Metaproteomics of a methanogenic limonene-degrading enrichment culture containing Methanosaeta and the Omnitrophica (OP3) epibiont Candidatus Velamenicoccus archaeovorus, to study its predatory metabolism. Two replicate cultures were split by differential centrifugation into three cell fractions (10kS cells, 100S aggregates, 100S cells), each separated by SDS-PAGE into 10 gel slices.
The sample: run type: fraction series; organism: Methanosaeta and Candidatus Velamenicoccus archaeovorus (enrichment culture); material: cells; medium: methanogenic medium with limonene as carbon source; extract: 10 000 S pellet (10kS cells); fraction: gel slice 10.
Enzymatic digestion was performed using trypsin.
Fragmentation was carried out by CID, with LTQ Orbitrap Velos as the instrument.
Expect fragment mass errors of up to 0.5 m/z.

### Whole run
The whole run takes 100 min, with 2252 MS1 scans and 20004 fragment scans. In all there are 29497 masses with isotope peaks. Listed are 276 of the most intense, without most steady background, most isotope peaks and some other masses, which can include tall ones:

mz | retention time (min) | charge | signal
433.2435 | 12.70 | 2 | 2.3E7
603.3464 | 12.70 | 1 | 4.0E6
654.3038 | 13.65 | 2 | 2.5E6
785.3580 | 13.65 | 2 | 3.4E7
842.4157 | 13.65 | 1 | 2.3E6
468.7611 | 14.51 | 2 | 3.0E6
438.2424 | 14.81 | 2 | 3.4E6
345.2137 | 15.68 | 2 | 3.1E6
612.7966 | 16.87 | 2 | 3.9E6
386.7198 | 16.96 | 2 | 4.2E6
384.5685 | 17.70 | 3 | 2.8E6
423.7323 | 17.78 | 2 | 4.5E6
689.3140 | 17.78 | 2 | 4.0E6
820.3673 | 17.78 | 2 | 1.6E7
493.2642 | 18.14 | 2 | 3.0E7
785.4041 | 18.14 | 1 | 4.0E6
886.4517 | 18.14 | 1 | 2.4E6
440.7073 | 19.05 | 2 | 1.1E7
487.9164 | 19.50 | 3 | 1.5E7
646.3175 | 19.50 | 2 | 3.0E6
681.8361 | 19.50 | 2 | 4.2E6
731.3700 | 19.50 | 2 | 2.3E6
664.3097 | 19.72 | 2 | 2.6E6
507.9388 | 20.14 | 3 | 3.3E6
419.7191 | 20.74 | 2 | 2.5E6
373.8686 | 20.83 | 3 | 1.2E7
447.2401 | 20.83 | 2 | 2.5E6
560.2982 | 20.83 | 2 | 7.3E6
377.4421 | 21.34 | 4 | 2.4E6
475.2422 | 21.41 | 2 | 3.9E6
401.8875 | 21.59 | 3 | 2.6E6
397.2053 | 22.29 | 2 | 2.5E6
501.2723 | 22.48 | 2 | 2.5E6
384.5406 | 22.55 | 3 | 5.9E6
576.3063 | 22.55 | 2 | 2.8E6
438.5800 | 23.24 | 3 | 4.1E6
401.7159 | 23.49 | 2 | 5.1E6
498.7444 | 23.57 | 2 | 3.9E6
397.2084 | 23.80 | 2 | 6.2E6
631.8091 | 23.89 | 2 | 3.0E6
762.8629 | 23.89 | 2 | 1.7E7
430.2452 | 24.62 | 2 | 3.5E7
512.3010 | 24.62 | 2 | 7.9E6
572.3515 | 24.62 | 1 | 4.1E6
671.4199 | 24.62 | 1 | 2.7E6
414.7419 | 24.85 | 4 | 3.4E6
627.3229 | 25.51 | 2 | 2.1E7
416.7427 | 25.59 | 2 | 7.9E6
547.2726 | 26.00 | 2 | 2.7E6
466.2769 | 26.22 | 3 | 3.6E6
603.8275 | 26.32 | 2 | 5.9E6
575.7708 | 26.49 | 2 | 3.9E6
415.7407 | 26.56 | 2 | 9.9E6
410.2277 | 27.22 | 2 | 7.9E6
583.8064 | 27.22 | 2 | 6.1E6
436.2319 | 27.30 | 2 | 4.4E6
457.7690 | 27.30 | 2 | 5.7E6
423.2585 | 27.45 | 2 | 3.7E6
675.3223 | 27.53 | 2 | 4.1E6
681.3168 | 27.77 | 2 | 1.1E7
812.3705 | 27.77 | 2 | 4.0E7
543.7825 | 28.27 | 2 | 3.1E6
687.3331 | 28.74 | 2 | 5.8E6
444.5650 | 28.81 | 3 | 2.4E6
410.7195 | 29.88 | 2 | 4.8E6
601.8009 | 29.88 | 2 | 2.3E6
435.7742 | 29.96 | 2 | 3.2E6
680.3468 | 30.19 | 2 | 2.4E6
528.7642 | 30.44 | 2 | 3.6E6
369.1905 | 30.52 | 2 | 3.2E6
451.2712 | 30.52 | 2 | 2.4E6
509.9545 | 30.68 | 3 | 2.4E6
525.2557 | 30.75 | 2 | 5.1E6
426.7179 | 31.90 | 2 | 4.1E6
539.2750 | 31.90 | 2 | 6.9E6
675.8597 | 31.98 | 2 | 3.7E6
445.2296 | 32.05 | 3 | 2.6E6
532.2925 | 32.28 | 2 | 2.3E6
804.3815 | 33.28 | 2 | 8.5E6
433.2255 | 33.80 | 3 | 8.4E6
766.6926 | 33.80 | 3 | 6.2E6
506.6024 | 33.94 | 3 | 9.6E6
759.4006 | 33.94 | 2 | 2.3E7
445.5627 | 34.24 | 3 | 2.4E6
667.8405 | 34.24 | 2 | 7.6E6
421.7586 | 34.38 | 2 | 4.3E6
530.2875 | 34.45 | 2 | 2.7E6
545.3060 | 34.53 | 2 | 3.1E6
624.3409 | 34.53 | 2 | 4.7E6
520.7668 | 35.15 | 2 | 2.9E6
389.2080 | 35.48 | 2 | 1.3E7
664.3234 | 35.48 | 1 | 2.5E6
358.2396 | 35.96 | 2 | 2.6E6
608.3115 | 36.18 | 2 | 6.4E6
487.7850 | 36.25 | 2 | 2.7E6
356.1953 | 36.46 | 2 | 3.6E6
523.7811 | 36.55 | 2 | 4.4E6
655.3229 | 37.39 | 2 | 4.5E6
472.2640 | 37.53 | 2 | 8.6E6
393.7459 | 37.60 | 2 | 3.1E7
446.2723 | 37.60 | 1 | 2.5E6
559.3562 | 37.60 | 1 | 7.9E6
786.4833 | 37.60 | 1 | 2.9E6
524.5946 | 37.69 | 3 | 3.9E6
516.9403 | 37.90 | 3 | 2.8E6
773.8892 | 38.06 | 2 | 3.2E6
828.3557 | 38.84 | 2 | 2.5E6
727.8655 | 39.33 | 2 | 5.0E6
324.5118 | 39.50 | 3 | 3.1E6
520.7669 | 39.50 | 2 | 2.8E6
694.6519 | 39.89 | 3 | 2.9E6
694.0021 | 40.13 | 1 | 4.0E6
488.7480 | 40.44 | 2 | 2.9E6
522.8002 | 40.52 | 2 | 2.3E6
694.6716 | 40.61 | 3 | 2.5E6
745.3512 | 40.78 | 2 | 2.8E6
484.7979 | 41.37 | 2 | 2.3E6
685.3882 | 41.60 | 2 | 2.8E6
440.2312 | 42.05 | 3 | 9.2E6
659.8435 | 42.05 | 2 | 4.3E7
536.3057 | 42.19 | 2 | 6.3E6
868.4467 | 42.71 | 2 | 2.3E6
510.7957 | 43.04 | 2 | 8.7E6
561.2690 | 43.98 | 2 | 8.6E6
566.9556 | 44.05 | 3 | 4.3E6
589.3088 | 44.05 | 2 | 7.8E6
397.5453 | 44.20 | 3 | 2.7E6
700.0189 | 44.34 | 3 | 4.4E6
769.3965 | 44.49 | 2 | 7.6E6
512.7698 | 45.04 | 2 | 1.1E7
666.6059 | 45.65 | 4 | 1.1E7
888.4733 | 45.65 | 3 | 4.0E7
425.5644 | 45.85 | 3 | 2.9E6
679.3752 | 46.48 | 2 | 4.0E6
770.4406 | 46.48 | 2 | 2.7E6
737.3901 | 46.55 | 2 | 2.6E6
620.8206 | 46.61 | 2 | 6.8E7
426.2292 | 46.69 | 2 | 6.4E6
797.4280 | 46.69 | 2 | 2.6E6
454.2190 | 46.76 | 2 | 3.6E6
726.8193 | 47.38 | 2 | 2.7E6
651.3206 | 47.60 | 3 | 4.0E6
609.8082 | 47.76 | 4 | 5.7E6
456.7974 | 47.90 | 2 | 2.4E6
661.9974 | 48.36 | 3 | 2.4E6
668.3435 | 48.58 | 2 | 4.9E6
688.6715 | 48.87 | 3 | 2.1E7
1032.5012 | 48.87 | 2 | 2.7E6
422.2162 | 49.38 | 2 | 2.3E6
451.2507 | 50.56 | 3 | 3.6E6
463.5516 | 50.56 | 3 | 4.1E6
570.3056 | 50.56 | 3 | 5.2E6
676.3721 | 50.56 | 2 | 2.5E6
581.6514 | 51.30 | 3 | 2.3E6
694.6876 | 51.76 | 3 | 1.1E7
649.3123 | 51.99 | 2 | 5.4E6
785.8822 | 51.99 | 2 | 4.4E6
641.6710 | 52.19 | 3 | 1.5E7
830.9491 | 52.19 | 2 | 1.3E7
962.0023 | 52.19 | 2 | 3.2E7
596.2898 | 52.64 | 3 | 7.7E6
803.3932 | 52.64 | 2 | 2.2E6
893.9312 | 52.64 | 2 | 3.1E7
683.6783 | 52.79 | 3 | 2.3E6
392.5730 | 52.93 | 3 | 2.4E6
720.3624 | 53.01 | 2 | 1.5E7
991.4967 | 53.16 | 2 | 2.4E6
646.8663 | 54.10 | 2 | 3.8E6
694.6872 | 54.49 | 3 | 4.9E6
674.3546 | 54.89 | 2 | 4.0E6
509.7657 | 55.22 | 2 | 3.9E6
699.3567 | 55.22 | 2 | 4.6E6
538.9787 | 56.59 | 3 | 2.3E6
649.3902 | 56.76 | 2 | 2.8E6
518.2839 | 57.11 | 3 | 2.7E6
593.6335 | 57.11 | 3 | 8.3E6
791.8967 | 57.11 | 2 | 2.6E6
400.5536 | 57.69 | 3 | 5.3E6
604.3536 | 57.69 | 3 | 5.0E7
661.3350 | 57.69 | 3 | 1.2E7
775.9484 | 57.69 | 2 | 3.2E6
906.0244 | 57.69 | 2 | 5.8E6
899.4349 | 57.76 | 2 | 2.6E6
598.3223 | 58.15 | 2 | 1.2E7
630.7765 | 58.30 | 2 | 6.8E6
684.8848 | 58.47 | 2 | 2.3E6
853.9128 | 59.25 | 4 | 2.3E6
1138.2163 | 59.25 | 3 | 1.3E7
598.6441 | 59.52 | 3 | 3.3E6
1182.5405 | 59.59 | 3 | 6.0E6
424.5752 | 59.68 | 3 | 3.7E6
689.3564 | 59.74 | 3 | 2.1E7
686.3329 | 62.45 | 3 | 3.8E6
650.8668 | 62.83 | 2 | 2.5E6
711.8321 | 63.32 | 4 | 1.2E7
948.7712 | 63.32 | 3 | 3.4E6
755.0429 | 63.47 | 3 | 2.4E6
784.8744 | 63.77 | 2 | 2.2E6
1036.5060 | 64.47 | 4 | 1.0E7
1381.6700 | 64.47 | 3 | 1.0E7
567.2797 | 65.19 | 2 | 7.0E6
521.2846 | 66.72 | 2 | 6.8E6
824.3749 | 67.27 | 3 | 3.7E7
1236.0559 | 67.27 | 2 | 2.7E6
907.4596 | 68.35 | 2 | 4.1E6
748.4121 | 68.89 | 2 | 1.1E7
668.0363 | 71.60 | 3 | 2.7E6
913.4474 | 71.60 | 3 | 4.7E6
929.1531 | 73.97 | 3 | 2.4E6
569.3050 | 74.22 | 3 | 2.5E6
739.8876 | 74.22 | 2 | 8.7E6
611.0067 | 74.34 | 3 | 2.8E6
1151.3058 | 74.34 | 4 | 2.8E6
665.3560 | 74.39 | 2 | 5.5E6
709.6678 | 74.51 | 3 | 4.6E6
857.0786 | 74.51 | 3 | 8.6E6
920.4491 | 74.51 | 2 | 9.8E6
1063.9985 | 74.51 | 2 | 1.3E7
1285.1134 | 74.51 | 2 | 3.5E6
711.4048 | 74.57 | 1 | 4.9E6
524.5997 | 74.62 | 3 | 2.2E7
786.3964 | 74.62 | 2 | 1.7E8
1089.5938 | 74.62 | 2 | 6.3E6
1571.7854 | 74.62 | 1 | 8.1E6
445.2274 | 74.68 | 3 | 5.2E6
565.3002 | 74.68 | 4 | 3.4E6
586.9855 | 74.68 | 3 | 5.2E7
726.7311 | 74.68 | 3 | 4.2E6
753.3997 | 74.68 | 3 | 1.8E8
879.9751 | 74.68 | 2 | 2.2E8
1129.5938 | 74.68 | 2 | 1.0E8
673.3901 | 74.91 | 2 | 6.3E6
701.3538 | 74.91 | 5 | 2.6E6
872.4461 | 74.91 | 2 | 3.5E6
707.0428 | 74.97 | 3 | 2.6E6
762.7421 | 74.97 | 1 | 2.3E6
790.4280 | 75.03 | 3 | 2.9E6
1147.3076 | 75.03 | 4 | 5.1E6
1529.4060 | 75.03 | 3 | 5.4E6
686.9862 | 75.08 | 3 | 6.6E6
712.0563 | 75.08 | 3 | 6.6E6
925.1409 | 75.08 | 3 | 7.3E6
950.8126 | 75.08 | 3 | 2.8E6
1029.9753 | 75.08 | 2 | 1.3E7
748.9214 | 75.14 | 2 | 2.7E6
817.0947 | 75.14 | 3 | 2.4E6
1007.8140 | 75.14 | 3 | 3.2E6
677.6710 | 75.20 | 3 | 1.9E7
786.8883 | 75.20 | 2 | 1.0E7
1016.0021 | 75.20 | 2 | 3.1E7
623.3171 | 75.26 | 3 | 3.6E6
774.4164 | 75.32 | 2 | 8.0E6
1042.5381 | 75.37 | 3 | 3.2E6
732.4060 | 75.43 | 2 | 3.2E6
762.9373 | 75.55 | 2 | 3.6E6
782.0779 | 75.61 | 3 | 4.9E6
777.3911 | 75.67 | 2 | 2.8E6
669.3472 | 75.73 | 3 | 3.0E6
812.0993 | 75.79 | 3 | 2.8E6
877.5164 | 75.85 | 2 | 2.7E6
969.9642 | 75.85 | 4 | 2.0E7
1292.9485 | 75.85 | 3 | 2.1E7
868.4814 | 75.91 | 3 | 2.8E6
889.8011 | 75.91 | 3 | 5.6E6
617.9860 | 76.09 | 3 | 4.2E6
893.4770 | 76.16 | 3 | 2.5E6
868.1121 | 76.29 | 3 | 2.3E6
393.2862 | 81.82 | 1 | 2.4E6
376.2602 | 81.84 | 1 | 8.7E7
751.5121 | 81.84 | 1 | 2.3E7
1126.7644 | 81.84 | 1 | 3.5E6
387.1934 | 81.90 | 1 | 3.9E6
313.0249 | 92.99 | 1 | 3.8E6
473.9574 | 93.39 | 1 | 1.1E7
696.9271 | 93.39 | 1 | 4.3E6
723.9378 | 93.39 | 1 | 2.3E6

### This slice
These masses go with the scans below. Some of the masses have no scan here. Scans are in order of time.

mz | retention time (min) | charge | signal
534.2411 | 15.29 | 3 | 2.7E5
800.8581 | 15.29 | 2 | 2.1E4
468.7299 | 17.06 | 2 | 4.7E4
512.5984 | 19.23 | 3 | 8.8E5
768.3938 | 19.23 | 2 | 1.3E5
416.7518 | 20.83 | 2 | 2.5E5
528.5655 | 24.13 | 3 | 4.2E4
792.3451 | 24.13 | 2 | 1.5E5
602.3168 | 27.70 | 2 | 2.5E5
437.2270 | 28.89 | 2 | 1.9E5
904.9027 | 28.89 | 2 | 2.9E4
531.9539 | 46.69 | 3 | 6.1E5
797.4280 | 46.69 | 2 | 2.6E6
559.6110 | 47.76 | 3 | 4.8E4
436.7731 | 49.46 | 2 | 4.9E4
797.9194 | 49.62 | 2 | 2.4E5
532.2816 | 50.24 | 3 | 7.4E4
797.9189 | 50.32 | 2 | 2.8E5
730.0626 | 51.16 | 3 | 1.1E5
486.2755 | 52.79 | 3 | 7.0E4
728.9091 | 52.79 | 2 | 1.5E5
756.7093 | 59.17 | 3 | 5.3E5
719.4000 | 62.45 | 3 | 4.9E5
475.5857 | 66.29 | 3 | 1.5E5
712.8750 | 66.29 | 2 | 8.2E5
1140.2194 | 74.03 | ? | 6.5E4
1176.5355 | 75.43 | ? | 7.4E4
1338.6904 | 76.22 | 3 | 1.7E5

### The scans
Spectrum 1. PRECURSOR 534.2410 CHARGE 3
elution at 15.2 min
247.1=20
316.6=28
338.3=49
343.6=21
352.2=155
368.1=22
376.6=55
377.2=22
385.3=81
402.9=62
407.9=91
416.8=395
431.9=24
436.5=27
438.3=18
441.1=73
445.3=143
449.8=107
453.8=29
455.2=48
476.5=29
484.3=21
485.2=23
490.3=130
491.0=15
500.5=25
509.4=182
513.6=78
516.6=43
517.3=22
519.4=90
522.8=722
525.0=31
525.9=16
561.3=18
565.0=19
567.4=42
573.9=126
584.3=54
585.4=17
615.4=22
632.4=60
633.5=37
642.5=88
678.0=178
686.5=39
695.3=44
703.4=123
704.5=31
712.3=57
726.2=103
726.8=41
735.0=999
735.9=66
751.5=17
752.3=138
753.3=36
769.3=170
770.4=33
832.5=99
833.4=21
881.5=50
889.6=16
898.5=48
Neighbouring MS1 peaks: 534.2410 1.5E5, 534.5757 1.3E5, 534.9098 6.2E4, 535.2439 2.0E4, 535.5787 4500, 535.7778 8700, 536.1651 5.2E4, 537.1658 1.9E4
Best match: QRFEAAEGQEHANN (0.99)
Assigned peaks: 735.0 is b13^2 | 416.8 is b7^2 | 509.4 is b9^2 | 678.0 is b12^2 | 769.3 is y7 | 352.2 is b6^2 | 445.3 is b8^2 | 752.3 is y7-NH3 | 490.3 is b13^3 | 573.9 is b10^2 | 703.4 is b6 | 449.8 is y8^2 | 832.5 is b7 | 407.9 is b7-H2O^2 | 642.5 is b11^2 | 385.3 is y7^2 | 632.4 is b5 | 712.3 is y6 | 584.3 is y5 | 455.2 is y4 | 898.5 is y8 | 695.3 is y6-NH3 | 753.3 is y7-NH3 13C | 770.4 is y7 13C | 704.5 is b6 13C | 485.2 is y9^2 | 833.4 is b7 13C | 247.1 is y2 | 561.3 is b4 | 585.4 is y5 13C

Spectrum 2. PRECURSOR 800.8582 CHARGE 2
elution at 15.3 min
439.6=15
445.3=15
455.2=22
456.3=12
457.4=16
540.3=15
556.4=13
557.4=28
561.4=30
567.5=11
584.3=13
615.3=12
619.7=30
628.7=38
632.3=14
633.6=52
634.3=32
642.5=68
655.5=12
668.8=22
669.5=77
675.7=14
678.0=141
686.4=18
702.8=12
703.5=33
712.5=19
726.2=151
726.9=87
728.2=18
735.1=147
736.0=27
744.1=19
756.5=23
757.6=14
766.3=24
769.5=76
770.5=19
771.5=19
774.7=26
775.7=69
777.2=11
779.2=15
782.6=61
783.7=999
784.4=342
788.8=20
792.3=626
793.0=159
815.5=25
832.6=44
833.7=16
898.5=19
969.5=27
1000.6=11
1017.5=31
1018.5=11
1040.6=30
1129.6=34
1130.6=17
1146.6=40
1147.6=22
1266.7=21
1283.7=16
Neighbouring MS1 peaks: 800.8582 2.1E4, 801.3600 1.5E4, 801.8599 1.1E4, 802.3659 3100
The same neutral mass as scan 1, in a different charge state and at about the same time. The peaks in common include scan 1's b4, b6, b7, b12^2, b13^2, y4 and y7.
Best match: QRFEAAEGQEHANN (0.99)
Assigned peaks: 792.3 is prec-H2O^2 | 726.2 is b13-H2O^2 | 735.1 is b13^2 | 678.0 is b12^2 | 769.5 is y7 | 832.6 is b7 | 1146.6 is b10 | 1129.6 is b10-NH3 | 703.5 is b6 | 1017.5 is b9 | 1040.6 is y10 | 561.4 is b4 | 969.5 is y9 | 815.5 is b7-NH3 | 455.2 is y4 | 1147.6 is b10 13C | 1266.7 is b11-NH3 | 770.5 is y7 13C | 1130.6 is b10-NH3 13C | 833.7 is b7 13C | 1018.5 is b9 13C

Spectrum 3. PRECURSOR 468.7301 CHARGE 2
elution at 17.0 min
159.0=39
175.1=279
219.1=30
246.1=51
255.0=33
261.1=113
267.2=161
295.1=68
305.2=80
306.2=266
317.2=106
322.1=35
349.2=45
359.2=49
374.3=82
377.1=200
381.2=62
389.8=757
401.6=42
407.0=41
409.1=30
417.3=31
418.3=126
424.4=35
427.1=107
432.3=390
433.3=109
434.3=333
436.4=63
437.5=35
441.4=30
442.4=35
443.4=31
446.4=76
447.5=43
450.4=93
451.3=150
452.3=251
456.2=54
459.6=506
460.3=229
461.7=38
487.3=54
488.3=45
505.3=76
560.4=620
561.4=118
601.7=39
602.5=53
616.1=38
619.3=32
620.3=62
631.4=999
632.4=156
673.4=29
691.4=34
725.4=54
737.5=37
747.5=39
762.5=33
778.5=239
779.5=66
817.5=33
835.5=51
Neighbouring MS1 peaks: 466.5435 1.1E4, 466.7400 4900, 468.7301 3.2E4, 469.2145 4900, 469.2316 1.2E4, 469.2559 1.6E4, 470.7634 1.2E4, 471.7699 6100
Best match: TGFAQDAAR (0.99)
Assigned peaks: 631.4 is y6 | 389.8 is y7^2 | 560.4 is y5 | 459.6 is prec-H2O^2 | 432.3 is y4 | 175.1 is y1 | 306.2 is b3 | 778.5 is y7 | 377.1 is b4 | 632.4 is y6 13C | 418.3 is y8^2 | 561.4 is y5 13C | 433.3 is y4 13C | 317.2 is y3 | 505.3 is b5 | 779.5 is y7 13C | 620.3 is b6 | 487.3 is b5-H2O | 246.1 is y2 | 835.5 is y8 | 359.2 is b4-H2O | 349.2 is a4 | 159.0 is b2 | 691.4 is b7 | 817.5 is y8-H2O | 762.5 is b8 | 673.4 is b7-H2O

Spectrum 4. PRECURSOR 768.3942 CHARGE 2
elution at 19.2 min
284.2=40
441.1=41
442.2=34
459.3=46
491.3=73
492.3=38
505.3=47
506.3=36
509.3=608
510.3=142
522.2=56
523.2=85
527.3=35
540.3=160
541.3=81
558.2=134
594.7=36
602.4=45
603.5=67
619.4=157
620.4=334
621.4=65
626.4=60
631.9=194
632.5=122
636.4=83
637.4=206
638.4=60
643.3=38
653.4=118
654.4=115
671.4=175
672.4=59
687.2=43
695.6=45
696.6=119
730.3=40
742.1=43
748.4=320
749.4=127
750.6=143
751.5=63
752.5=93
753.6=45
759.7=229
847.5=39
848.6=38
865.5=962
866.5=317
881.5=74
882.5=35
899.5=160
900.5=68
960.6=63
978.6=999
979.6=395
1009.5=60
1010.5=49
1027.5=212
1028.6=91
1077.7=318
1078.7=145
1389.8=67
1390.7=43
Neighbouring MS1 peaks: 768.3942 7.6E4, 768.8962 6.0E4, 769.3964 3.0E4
Best match: GSEGQVIVEQPQHK (0.99)
Assigned peaks: 978.6 is y8 | 865.5 is y7 | 509.3 is y4 | 979.6 is y8 13C | 620.4 is y5-NH3 | 748.4 is y6-H2O | 1077.7 is y9 | 866.5 is y7 13C | 759.7 is prec-H2O^2 | 1027.5 is b10 | 637.4 is y5 | 631.9 is y11^2 | 671.4 is b7 | 540.3 is b6-H2O | 899.5 is b9 | 619.4 is y5-H2O | 1078.7 is y9 13C | 510.3 is y4 13C | 558.2 is b6 | 696.6 is y12^2 | 653.4 is b7-H2O | 752.5 is b8-H2O | 1028.6 is b10 13C | 881.5 is b9-H2O | 491.3 is y4-H2O | 900.5 is b9 13C | 603.5 is y10^2 | 1389.8 is b13 | 621.4 is y5-NH3 13C | 960.6 is y8-H2O | 1009.5 is b10-H2O | 638.4 is y5 13C | 672.4 is b7 13C | 459.3 is b5 | 1390.7 is b13 13C | 441.1 is b5-H2O | 284.2 is y2 | 847.5 is y7-H2O | 643.3 is a7

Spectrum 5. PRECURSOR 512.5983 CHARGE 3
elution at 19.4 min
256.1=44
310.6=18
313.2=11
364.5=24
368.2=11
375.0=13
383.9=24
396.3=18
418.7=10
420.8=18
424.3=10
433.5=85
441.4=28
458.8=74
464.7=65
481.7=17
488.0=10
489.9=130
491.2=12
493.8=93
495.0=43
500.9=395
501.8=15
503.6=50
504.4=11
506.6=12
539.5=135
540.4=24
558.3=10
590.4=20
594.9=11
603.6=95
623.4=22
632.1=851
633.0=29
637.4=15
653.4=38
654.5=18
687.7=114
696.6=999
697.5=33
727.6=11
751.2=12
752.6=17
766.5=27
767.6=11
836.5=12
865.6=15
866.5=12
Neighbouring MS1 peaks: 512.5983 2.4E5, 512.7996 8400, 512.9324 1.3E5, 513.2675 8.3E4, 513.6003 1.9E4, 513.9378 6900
The same neutral mass as scan 4, at another charge and at about the same time. Recurring here: scan 4's y10^2, y11^2 and y12^2.
Best match: GSEGQVIVEQPQHK (0.99)
Assigned peaks: 696.6 is y12^2 | 632.1 is y11^2 | 539.5 is y9^2 | 489.9 is y8^2 | 687.7 is y12-H2O^2 or y12-NH3^2 | 603.6 is y10^2 | 493.8 is y13^3 | 433.5 is y7^2 | 464.7 is y12^3 | 256.1 is b3-H2O | 653.4 is b7-H2O | 766.5 is y6 | 383.9 is y6^2 | 654.5 is b7-H2O 13C | 767.6 is y6 13C

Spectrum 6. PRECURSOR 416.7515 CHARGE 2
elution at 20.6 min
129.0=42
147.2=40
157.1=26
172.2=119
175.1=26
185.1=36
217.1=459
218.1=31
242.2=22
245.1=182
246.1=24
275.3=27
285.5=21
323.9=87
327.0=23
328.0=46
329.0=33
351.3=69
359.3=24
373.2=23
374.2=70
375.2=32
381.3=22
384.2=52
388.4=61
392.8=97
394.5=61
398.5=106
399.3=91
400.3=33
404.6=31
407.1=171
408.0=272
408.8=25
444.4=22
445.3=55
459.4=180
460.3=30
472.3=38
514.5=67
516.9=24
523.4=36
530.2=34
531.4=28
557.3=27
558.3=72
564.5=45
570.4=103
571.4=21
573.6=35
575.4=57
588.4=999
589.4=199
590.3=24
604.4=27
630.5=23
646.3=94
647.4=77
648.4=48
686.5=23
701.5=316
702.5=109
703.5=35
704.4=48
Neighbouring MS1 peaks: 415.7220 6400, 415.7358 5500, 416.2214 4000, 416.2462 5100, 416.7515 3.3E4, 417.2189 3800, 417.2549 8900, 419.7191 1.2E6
Best match: MLEALKK (0.95)
Assigned peaks: 588.4 is y5 | 217.1 is a2 | 701.5 is y6 | 408.0 is prec-H2O^2 | 589.4 is y5 13C | 245.1 is b2 | 459.4 is y4 | 702.5 is y6 13C | 570.4 is y5-H2O | 558.3 is b5 | 374.2 is b3 | 388.4 is y3 | 445.3 is b4 | 147.2 is y1 | 460.3 is y4 13C | 275.3 is y2 | 686.5 is b6

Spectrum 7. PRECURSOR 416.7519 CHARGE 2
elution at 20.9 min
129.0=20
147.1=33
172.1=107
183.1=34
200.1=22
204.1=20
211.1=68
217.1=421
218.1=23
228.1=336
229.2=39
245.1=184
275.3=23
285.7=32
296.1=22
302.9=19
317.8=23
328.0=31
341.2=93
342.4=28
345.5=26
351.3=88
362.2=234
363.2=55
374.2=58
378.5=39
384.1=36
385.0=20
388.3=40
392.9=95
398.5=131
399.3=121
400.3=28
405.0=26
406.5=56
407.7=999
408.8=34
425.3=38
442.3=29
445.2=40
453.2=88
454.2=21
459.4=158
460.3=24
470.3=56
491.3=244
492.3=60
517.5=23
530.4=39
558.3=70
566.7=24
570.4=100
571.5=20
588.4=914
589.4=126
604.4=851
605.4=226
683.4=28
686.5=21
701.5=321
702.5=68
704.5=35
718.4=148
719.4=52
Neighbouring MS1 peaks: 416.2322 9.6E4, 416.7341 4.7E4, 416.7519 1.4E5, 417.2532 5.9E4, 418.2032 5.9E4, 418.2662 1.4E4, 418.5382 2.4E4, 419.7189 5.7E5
Same precursor as scan 6 and at about the same time. The peaks in common include scan 6's b5, b6, y1, y2, y3, y4, y5 and y6.
Best match: MLEALKK (0.95)
Assigned peaks: 407.7 is prec-H2O^2 | 588.4 is y5 | 217.1 is a2 | 701.5 is y6 | 245.1 is b2 | 459.4 is y4 | 589.4 is y5 13C | 570.4 is y5-H2O | 351.3 is y6^2 | 558.3 is b5 | 702.5 is y6 13C | 374.2 is b3 | 445.2 is b4 | 388.3 is y3 | 530.4 is a5 | 147.1 is y1 | 442.3 is y4-NH3 | 683.4 is y6-H2O | 460.3 is y4 13C | 275.3 is y2 | 686.5 is b6 | 571.5 is y5-H2O 13C

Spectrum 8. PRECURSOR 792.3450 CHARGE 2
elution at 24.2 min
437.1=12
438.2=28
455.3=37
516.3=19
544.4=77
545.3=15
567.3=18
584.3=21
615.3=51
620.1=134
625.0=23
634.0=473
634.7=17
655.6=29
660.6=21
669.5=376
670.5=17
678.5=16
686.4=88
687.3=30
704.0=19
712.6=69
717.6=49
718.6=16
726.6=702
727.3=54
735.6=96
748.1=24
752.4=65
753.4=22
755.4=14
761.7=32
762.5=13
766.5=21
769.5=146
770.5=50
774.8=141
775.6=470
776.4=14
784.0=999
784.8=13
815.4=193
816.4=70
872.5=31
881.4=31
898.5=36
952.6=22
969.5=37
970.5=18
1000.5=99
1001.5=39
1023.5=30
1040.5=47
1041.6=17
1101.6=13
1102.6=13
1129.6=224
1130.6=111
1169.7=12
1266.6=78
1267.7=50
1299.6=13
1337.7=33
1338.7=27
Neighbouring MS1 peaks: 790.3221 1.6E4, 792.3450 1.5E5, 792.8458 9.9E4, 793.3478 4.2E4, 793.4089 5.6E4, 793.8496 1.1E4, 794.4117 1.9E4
Against scan 1, the neutral mass is about 17.03 Da lighter. The peaks in common include that scan's y4, y5, y7 and y8. Moved by the same mass, divided by the ion's charge: scan 1's b4 to 544.4, b5 to 615.3, b6 to 686.4, b7 to 815.4, b11^2 to 634.0.
Best match: (-17.03)-QRFEAAEGQEHANN (0.99)
Assigned peaks: 726.6 is b13^2 | 634.0 is b11^2 | 669.5 is b12^2 or b6-NH3 | 1129.6 is b10 | 815.4 is b7 | 769.5 is y7 | 1130.6 is b10 13C | 1000.5 is b9 | 686.4 is b6 | 1266.6 is b11 | 544.4 is b4 | 816.4 is b7 13C | 752.4 is y7-NH3 | 615.3 is b5 | 1267.7 is b11 13C | 770.5 is y7 13C | 1040.5 is y10 | 1001.5 is b9 13C | 969.5 is y9 | 455.3 is y4 | 898.5 is y8 | 1337.7 is b12 | 872.5 is b8 | 881.4 is y8-NH3 | 1023.5 is y10-NH3 | 687.3 is b6 13C | 438.2 is y4-NH3 | 1338.7 is b12 13C | 952.6 is y9-NH3 | 753.4 is y7-NH3 13C | 584.3 is y5 | 970.5 is y9 13C | 1041.6 is y10 13C | 545.3 is b4 13C

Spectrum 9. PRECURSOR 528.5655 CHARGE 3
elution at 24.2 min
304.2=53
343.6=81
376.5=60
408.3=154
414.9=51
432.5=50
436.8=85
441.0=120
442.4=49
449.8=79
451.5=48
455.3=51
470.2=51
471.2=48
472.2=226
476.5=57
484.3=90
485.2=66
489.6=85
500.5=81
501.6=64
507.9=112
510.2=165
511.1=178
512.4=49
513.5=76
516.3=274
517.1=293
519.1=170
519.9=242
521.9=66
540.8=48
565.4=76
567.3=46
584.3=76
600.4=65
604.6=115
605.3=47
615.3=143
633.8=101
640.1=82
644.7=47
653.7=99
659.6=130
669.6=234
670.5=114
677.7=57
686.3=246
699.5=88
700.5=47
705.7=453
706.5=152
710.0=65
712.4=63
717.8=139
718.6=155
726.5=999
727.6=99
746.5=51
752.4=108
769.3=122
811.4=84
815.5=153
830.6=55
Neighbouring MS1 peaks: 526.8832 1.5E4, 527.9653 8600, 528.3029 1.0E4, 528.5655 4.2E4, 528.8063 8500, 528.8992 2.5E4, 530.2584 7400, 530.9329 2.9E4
Same neutral mass as scan 8, in a different charge state and at about the same time. Recurring here: scan 8's b5, b6, b7, b11^2, b13^2, y4, y5 and y7.
Best match: (-17.03)-QRFEAAEGQEHANN (0.99)
Assigned peaks: 726.5 is b13^2 | 686.3 is b6 | 669.6 is b12^2 | 408.3 is b7^2 | 815.5 is b7 | 615.3 is b5 | 769.3 is y7 | 633.8 is b11^2 | 436.8 is b8^2 | 449.8 is y8^2 | 584.3 is y5 | 565.4 is b10^2 | 712.4 is y6 | 455.3 is y4

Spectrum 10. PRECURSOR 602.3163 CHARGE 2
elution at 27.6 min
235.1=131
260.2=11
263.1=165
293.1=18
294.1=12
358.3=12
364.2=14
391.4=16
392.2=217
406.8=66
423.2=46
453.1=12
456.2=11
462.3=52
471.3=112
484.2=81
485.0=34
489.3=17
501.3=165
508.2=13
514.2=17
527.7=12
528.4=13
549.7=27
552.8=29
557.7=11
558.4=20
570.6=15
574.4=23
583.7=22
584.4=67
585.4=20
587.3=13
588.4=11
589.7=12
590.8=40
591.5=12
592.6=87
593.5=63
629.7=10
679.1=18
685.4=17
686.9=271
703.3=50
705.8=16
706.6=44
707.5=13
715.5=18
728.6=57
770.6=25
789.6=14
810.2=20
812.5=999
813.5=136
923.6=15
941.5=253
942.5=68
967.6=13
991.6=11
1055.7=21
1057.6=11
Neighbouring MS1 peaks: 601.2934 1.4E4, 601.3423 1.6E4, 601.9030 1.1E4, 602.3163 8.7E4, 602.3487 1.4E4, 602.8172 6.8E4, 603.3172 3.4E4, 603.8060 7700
Best match: VYEPITPQEK (0.99)
Assigned peaks: 812.5 is y7 | 941.5 is y8 | 392.2 is b3 | 501.3 is y4 | 263.1 is b2 | 813.5 is y7 13C | 235.1 is a2 | 471.3 is b4-H2O or y8^2 | 484.2 is y4-NH3 | 942.5 is y8 13C | 406.8 is y7^2 | 462.3 is y8-H2O^2 | 703.3 is b6 | 552.8 is y9^2 | 574.4 is a5

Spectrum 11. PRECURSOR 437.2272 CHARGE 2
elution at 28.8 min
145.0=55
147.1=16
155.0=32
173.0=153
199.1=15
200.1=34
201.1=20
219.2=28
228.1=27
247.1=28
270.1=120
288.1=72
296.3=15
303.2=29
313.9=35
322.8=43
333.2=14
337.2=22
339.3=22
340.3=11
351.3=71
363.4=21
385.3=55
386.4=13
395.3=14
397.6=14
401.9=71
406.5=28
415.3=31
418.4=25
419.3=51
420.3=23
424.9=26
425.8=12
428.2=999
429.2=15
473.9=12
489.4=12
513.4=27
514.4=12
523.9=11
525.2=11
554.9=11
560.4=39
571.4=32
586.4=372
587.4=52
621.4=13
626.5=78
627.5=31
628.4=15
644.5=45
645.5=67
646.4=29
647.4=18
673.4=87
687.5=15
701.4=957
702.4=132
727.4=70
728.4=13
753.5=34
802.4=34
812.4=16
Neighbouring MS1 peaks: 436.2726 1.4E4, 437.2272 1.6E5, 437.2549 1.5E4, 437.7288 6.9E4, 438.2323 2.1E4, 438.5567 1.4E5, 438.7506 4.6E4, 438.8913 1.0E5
Best match: ATDPWGVK (0.99)
Assigned peaks: 428.2 is prec-H2O^2 | 701.4 is y6 | 586.4 is y5 | 173.0 is b2 | 702.4 is y6 13C | 270.1 is b3-H2O | 288.1 is b3 | 351.3 is y6^2 | 727.4 is b7 | 385.3 is b4 | 587.4 is y5 13C | 802.4 is y7 | 155.0 is b2-H2O | 303.2 is y3 | 228.1 is y2-H2O | 386.4 is b4 13C | 728.4 is b7 13C

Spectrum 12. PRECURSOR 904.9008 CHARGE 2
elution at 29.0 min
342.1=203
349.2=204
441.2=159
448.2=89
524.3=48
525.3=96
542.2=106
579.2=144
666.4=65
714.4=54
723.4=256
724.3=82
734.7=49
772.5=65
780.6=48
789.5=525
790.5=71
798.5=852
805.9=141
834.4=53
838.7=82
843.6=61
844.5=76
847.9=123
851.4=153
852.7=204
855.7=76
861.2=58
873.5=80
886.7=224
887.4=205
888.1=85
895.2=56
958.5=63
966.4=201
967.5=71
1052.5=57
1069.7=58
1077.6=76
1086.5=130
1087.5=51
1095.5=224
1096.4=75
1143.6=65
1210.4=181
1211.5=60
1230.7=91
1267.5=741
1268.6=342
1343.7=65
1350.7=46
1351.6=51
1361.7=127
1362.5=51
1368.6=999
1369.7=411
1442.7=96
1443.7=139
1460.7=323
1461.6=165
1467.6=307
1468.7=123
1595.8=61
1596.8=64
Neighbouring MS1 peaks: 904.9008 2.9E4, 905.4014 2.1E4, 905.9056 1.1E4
Best match: NVQVTGDEDQGSMVSDK (0.99)
Assigned peaks: 1368.6 is y13 | 798.5 is y15^2 | 1267.5 is y12 | 789.5 is y15-H2O^2 | 1369.7 is y13 13C | 1268.6 is y12 13C | 1460.7 is b14 | 1467.6 is y14 | 723.4 is y7 | 1095.5 is y10 | 349.2 is y3 | 342.1 is b3 | 966.4 is y9 | 1210.4 is y11 | 1461.6 is b14 13C | 441.2 is b4 | 851.4 is y8 | 579.2 is y5 | 1086.5 is b10 | 1361.7 is b13 | 1468.7 is y14 13C | 847.9 is y16^2 | 542.2 is b5 | 1442.7 is b14-H2O | 525.3 is b5-NH3 | 1230.7 is b12 | 448.2 is y4 | 724.3 is y7 13C | 1077.6 is y10-H2O | 1096.4 is y10 13C | 967.5 is y9 13C | 666.4 is y6 | 1143.6 is b11 | 1596.8 is y15 13C | 958.5 is b9 | 1595.8 is y15 | 1211.5 is y11 13C | 714.4 is b7 | 834.4 is y8-NH3 | 1087.5 is b10 13C | 1362.5 is b13 13C | 1351.6 is y13-NH3 | 524.3 is b5-H2O

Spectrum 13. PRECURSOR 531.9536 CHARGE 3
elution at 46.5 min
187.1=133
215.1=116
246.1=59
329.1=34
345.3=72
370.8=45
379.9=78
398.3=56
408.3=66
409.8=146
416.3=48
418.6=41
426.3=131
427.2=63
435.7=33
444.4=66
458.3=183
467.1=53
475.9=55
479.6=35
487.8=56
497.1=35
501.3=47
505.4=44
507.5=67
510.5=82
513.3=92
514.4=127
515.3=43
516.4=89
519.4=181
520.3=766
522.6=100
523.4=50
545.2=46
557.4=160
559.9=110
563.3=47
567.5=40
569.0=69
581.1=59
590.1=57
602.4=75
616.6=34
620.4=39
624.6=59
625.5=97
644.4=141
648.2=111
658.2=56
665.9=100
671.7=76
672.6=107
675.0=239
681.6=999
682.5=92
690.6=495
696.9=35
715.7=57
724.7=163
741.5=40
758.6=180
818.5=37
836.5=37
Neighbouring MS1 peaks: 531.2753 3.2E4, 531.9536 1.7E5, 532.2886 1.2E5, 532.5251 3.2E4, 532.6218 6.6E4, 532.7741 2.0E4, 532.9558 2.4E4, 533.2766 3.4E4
Best match: TINSFGSENSVLVVK (0.99)
Assigned peaks: 681.6 is y13-H2O^2 | 690.6 is y13^2 | 675.0 is b13^2 | 458.3 is y4 | 519.4 is b10^2 | 758.6 is y7 | 724.7 is b14^2 | 557.4 is y5 | 409.8 is b8-H2O^2 | 644.4 is y6 | 187.1 is a2 | 215.1 is b2 | 559.9 is b11-H2O^2 | 665.9 is b13-H2O^2 | 625.5 is b12^2 | 516.4 is y10^2 | 510.5 is b10-H2O^2 | 379.9 is y7^2 | 444.4 is y8^2 | 246.1 is y2 | 487.8 is y9^2 | 416.3 is b4 | 563.3 is b5 | 620.4 is b6 | 836.5 is b8 | 329.1 is b3

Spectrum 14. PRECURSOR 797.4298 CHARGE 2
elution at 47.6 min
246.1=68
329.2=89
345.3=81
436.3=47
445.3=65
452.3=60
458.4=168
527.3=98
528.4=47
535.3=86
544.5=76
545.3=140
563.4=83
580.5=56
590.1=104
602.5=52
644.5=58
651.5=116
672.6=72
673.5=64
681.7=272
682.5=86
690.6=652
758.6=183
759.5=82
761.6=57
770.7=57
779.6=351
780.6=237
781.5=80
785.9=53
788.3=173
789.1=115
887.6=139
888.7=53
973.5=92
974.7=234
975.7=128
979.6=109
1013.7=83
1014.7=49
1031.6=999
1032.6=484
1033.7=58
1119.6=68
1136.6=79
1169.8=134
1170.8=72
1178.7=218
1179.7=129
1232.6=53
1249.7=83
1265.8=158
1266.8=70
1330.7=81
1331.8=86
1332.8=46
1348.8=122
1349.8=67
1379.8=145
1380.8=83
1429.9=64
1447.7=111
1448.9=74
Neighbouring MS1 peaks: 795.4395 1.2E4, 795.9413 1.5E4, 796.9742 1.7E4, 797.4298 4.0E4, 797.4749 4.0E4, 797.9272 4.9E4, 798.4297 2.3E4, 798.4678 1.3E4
The same neutral mass as scan 13, at another charge. Shared peaks include that scan's b3, b5, y2, y4, y6, y7 and y13^2.
Best match: TINSFGSENSVLVVK (0.99)
Assigned peaks: 1031.6 is y10 | 690.6 is y13^2 | 1032.6 is y10 13C | 974.7 is y9 | 1178.7 is y11 | 758.6 is y7 | 458.4 is y4 | 1265.8 is y12 | 1379.8 is y13 | 545.3 is b5-H2O | 887.6 is y8 | 1179.7 is y11 13C | 975.7 is y9 13C | 1348.8 is b13 | 1447.7 is b14 | 590.1 is y11^2 | 329.2 is b3 | 535.3 is a5 | 1331.8 is b13-NH3 | 1013.7 is y10-H2O | 563.4 is b5 | 1380.8 is y13 13C | 1249.7 is b12 | 759.5 is y7 13C | 345.3 is y3 | 1330.7 is b13-H2O | 1136.6 is b11 | 1448.9 is b14 13C | 1266.8 is y12 13C | 246.1 is y2 | 1119.6 is b11-NH3 | 1349.8 is b13 13C | 1429.9 is b14-H2O | 644.5 is y6 | 888.7 is y8 13C | 1232.6 is b12-NH3 | 602.5 is b6-H2O | 1014.7 is y10-H2O 13C | 1332.8 is b13-NH3 13C

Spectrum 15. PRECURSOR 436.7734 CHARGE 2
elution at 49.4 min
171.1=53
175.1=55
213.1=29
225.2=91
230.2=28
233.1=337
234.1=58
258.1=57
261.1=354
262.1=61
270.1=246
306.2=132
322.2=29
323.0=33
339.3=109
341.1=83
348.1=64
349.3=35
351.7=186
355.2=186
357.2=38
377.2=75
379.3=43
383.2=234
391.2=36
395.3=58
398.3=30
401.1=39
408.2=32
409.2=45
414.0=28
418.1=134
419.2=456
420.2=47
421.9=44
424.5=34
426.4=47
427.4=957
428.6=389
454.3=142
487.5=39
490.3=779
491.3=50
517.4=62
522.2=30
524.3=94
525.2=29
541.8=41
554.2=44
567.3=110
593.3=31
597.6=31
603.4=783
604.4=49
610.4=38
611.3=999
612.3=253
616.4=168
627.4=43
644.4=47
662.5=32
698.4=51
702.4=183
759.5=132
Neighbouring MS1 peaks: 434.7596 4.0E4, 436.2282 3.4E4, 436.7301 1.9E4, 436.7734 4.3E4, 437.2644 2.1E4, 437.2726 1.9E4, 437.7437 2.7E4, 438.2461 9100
Best match: LGVIALMR (0.99)
Assigned peaks: 427.4 is prec-H2O^2 | 603.4 is y5 | 490.3 is y4 | 419.2 is y3 | 428.6 is prec-NH3^2 | 270.1 is b3 | 383.2 is b4 | 351.7 is y6^2 | 355.2 is a4 | 702.4 is y6 | 454.3 is b5 | 306.2 is y2 | 759.5 is y7 | 567.3 is b6 | 175.1 is y1 | 171.1 is b2 | 698.4 is b7 | 491.3 is y4 13C | 604.4 is y5 13C | 420.2 is y3 13C

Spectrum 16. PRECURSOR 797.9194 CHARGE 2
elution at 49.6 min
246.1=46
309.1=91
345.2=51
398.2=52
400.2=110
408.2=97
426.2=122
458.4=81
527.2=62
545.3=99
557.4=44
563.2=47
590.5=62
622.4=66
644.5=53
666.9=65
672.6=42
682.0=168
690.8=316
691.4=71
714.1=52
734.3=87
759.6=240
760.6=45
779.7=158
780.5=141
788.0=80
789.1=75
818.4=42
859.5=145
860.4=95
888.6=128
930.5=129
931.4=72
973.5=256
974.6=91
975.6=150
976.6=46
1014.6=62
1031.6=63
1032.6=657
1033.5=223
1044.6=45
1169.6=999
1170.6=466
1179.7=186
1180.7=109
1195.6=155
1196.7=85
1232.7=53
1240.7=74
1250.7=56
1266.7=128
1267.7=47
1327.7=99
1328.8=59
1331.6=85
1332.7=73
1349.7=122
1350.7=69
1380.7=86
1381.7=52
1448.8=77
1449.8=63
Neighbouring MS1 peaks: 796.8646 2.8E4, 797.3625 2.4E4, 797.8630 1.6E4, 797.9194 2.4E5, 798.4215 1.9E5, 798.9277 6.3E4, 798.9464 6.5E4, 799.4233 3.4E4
Compared with scan 14, this peptide measures about 0.98 Da heavier. Recurring here: that scan's b5, y2, y3, y4, y6, y11^2 and y13^2.
Best match: TINSFGSEN(+0.98)SVLVVK (0.99)
Assigned peaks: 1032.6 is y10 | 690.8 is y13^2 | 759.6 is y7 | 1033.5 is y10 13C | 1179.7 is y11 | 682.0 is y13-H2O^2 | 975.6 is y9 | 888.6 is y8 | 1266.7 is y12 | 1349.7 is b13 | 1180.7 is y11 13C | 545.3 is b5-H2O | 1380.7 is y13 | 1331.6 is b13-H2O | 458.4 is y4 | 1448.8 is b14 | 1350.7 is b13 13C | 1449.8 is b14 13C | 590.5 is y11^2 | 1014.6 is y10-H2O | 1250.7 is b12 | 1232.7 is b12-H2O | 644.5 is y6 | 398.2 is b4-H2O | 1381.7 is y13 13C | 345.2 is y3 | 563.2 is b5 | 1267.7 is y12 13C | 246.1 is y2 | 976.6 is y9 13C | 760.6 is y7 13C | 557.4 is y5 | 818.4 is b8-H2O

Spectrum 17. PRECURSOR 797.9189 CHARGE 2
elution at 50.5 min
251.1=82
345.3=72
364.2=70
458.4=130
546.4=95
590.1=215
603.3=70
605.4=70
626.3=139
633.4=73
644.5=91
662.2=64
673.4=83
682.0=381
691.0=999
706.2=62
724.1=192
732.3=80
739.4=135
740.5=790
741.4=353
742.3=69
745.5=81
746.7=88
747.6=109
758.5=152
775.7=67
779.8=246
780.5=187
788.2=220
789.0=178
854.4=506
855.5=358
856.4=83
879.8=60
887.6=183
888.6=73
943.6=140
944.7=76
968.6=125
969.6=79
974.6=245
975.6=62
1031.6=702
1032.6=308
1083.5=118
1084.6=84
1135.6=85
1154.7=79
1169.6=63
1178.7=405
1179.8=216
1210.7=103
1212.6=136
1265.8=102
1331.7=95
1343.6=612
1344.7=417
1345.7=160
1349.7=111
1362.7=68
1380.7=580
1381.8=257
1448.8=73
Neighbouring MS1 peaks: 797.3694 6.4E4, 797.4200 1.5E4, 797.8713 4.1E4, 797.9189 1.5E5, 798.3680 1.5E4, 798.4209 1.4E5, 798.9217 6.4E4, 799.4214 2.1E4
The same precursor as scan 16. A modification may sit on another residue here, which would move the fragments between the two sites. Shared peaks include that scan's b13, b14, y3, y4, y6, y11^2, y13 and y13^2.
Best match: TIN(+0.98)SFGSENSVLVVK (0.98)
Assigned peaks: 691.0 is y13^2 | 1031.6 is y10 | 1380.7 is y13 | 1178.7 is y11 | 682.0 is y13-H2O^2 | 1032.6 is y10 13C | 1381.8 is y13 13C | 974.6 is y9 | 1179.8 is y11 13C | 590.1 is y11^2 | 887.6 is y8 | 758.5 is y7 | 458.4 is y4 | 1349.7 is b13 | 747.6 is y14^2 | 1265.8 is y12 | 1331.7 is b13-H2O | 546.4 is b5-H2O | 644.5 is y6 | 1448.8 is b14 | 633.4 is y12^2 | 888.6 is y8 13C | 345.3 is y3 | 603.3 is b6-H2O | 1362.7 is y13-H2O | 975.6 is y9 13C

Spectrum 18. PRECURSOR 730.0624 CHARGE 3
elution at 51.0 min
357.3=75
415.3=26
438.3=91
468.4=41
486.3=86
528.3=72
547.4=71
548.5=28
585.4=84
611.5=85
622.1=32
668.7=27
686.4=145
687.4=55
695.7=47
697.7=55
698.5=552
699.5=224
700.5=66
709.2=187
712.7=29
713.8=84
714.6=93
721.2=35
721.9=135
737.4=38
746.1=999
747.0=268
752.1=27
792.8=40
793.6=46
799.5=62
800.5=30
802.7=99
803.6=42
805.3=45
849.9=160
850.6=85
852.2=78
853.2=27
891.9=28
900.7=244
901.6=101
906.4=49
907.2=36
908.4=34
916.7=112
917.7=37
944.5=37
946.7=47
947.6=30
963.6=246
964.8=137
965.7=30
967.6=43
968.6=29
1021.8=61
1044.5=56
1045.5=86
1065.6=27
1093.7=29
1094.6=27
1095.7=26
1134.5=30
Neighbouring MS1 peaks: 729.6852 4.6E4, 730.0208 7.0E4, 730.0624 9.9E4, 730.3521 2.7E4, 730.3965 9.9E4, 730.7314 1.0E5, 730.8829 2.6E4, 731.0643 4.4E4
Best match: FLKPVIPGDQM(+15.99)M(+15.99)ITVEPIK (0.99)
Assigned peaks: 746.1 is y13^2 | 698.5 is b6 | 900.7 is y16^2 | 699.5 is b6 13C | 686.4 is y6 | 916.7 is b16^2 | 802.7 is y14^2 or b14^2 | 486.3 is y4 or b4 | 611.5 is y10^2 | 585.4 is y5 or b5 | 357.3 is y3 | 547.4 is y9^2 | 799.5 is y7 | 687.4 is y6 13C | 946.7 is y8 | 967.6 is b9 | 800.5 is y7 13C | 947.6 is y8 13C | 968.6 is b9 13C | 1093.7 is y9 | 752.1 is b13^2

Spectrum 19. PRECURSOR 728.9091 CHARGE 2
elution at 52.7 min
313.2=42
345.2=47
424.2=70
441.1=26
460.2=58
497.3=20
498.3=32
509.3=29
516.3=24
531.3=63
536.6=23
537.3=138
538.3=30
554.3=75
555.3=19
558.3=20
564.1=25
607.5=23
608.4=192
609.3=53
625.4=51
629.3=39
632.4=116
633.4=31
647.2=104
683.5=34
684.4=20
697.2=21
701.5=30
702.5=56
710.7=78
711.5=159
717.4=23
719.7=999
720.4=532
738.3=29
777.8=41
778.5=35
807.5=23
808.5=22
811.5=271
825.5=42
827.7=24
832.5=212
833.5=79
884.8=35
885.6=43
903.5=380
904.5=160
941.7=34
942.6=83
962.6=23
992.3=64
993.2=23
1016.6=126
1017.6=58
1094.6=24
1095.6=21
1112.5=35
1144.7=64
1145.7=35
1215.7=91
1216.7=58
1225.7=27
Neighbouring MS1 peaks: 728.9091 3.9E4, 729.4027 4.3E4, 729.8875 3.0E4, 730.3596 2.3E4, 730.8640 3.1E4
Best match: QLAQIALSTADLGR (0.99)
Assigned peaks: 719.7 is prec-H2O^2 | 903.5 is y9 | 832.5 is y8 | 608.4 is b6-NH3 | 904.5 is y9 13C | 537.3 is b5-NH3 | 1016.6 is y10 | 632.4 is y6 | 1215.7 is y12 | 833.5 is y8 13C | 424.2 is b4-NH3 | 1144.7 is y11 | 531.3 is y5 | 1216.7 is y12 13C | 1017.6 is y10 13C | 460.2 is y4 | 609.3 is b6-NH3 13C | 625.4 is b6 | 345.2 is y3 | 885.6 is y9-H2O | 825.5 is b8 | 313.2 is b3 | 1145.7 is y11 13C | 1112.5 is b11 | 633.4 is y6 13C | 538.3 is b5-NH3 13C | 1225.7 is b12 | 1094.6 is b11-H2O | 607.5 is b6-H2O | 807.5 is b8-H2O

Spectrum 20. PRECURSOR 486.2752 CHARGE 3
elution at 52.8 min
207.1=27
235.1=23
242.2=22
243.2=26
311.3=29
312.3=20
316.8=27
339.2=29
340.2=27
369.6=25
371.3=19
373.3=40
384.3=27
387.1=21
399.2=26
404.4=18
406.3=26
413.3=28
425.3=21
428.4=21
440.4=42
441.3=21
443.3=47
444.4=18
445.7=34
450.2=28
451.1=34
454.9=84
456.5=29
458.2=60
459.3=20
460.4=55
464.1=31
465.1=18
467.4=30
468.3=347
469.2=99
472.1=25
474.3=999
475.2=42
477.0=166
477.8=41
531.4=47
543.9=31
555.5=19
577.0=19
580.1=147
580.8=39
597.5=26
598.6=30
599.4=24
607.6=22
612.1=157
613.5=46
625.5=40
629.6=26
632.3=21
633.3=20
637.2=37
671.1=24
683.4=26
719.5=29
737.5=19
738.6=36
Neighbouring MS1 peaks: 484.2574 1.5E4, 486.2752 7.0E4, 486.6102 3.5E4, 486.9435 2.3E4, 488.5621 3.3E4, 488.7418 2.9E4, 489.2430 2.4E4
Same neutral mass as scan 19, at another charge and at about the same time. Shared peaks include that scan's b6, y4, y5 and y6.
Best match: QLAQIALSTADLGR (0.90)
Assigned peaks: 454.9 is b9-H2O^2 | 460.4 is y4 | 531.4 is y5 | 625.5 is b6 | 738.6 is b7 | 719.5 is y7 | 242.2 is b2 | 632.3 is y6

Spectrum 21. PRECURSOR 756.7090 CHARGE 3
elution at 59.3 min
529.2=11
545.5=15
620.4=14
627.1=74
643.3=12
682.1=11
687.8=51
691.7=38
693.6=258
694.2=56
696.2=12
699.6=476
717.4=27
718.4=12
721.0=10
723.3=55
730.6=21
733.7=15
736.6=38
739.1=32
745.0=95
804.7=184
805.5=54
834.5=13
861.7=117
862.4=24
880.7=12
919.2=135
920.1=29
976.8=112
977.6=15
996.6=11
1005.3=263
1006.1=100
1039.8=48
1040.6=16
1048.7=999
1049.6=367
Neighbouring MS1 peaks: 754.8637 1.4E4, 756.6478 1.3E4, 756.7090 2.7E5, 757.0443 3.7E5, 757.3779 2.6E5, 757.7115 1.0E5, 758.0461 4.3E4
Best match: TASGDDNPEEYRVTLFVNIK (0.99)
Assigned peaks: 1048.7 is y18^2 | 699.6 is y18^3 | 1005.3 is y17^2 or b18^2 | 693.6 is y18-H2O^3 | 804.7 is y13^2 | 919.2 is y15^2 | 861.7 is y14^2 | 976.8 is y16^2 | 627.1 is y10^2 | 723.3 is y19^3 | 691.7 is y11^2

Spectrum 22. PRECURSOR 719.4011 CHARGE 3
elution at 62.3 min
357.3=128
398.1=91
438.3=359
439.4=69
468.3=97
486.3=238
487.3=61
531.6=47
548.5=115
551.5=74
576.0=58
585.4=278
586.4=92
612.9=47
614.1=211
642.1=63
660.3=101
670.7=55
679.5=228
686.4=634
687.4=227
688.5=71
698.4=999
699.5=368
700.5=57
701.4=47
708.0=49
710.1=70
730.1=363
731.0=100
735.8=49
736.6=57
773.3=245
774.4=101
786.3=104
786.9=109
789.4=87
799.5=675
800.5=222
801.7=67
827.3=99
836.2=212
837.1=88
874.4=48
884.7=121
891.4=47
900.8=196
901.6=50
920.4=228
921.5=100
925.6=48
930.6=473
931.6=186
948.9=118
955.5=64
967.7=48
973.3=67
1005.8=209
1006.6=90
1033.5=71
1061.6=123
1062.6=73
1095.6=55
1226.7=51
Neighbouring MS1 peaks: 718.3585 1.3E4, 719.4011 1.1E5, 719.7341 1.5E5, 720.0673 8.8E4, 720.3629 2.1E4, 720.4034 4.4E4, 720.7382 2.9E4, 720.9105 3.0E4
Compared with scan 18, the neutral mass is about 31.98 Da lighter. The peaks in common include that scan's b6, b9, y3, y6 and y7. Moved by the same mass, divided by the ion's charge: that scan's b13^2 to 735.8, b16^2 to 900.8, y9 to 1061.6, y9^2 to 531.6, y13^2 to 730.1.
Best match: FLKPVIPGDQMMITVEPIK (0.99)
Assigned peaks: 698.4 is b6 | 799.5 is y7 | 686.4 is y6 | 930.6 is y8 | 699.5 is b6 13C | 730.1 is y13^2 | 585.4 is y5 or b5 | 486.3 is y4 or b4 | 679.5 is b12^2 | 687.4 is y6 13C | 800.5 is y7 13C | 836.2 is y15^2 or b15^2 | 614.1 is b11^2 | 1005.8 is b18^2 | 900.8 is b16^2 | 931.6 is y8 13C | 357.3 is y3 | 1061.6 is y9 | 884.7 is y16^2 | 948.9 is y17^2 or b17^2 | 548.5 is b10^2 | 786.3 is y14^2 or b14^2 | 468.3 is b4-H2O or y4-H2O | 1062.6 is y9 13C | 1095.6 is b10 | 1226.7 is b11 | 735.8 is b13^2 | 967.7 is b9 | 531.6 is y9^2

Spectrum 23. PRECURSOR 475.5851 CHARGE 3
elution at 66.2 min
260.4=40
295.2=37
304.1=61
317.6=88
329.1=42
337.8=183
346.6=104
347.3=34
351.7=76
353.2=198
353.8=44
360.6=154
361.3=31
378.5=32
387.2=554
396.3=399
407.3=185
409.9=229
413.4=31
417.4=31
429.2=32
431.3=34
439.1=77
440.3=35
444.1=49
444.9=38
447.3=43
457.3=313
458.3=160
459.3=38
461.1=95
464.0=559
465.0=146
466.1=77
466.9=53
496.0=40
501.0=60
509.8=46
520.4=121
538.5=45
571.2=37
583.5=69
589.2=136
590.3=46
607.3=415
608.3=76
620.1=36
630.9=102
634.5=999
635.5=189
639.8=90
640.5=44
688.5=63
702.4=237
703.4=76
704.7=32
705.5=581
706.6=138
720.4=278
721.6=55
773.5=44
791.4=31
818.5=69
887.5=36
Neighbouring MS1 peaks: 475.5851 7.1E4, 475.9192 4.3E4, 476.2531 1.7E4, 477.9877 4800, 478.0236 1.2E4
Best match: EGYEQIANIFIK (0.99)
Assigned peaks: 634.5 is y5 | 705.5 is y6 | 387.2 is b7-H2O^2 | 607.3 is b5 | 396.3 is b7^2 | 720.4 is b6 | 702.4 is b6-H2O | 409.9 is y7^2 | 353.2 is y6^2 | 635.5 is y5 13C | 407.3 is y3 | 360.6 is b6^2 | 706.6 is y6 13C | 589.2 is b5-H2O | 520.4 is y4 | 630.9 is b11-H2O^2 | 703.4 is b6-H2O 13C | 608.3 is b5 13C | 818.5 is y7 | 721.6 is b6 13C | 509.8 is b9^2 | 538.5 is y9^2 | 260.4 is y2 | 887.5 is b8-H2O | 791.4 is b7

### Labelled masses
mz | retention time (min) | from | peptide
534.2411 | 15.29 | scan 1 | QRFEAAEGQEHANN
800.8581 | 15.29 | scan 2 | QRFEAAEGQEHANN
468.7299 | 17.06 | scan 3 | TGFAQDAAR
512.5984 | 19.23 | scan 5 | GSEGQVIVEQPQHK
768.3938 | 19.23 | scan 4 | GSEGQVIVEQPQHK
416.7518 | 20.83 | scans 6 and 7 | MLEALKK
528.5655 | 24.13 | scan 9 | (-17.03)-QRFEAAEGQEHANN
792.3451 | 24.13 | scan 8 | (-17.03)-QRFEAAEGQEHANN
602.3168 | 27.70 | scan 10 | VYEPITPQEK
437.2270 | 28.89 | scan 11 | ATDPWGVK
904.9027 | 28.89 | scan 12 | NVQVTGDEDQGSMVSDK
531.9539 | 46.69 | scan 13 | TINSFGSENSVLVVK
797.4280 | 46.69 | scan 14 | TINSFGSENSVLVVK
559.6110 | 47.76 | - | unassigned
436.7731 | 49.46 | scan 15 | LGVIALMR
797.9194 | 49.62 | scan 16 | TINSFGSEN(+0.98)SVLVVK
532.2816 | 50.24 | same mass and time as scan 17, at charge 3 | TIN(+0.98)SFGSENSVLVVK
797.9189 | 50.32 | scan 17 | TIN(+0.98)SFGSENSVLVVK
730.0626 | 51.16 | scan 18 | FLKPVIPGDQM(+15.99)M(+15.99)ITVEPIK
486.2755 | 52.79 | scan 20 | QLAQIALSTADLGR
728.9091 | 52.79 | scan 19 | QLAQIALSTADLGR
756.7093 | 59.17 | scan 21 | TASGDDNPEEYRVTLFVNIK
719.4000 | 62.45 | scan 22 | FLKPVIPGDQMMITVEPIK
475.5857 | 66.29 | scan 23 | EGYEQIANIFIK
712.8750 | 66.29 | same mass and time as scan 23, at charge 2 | EGYEQIANIFIK
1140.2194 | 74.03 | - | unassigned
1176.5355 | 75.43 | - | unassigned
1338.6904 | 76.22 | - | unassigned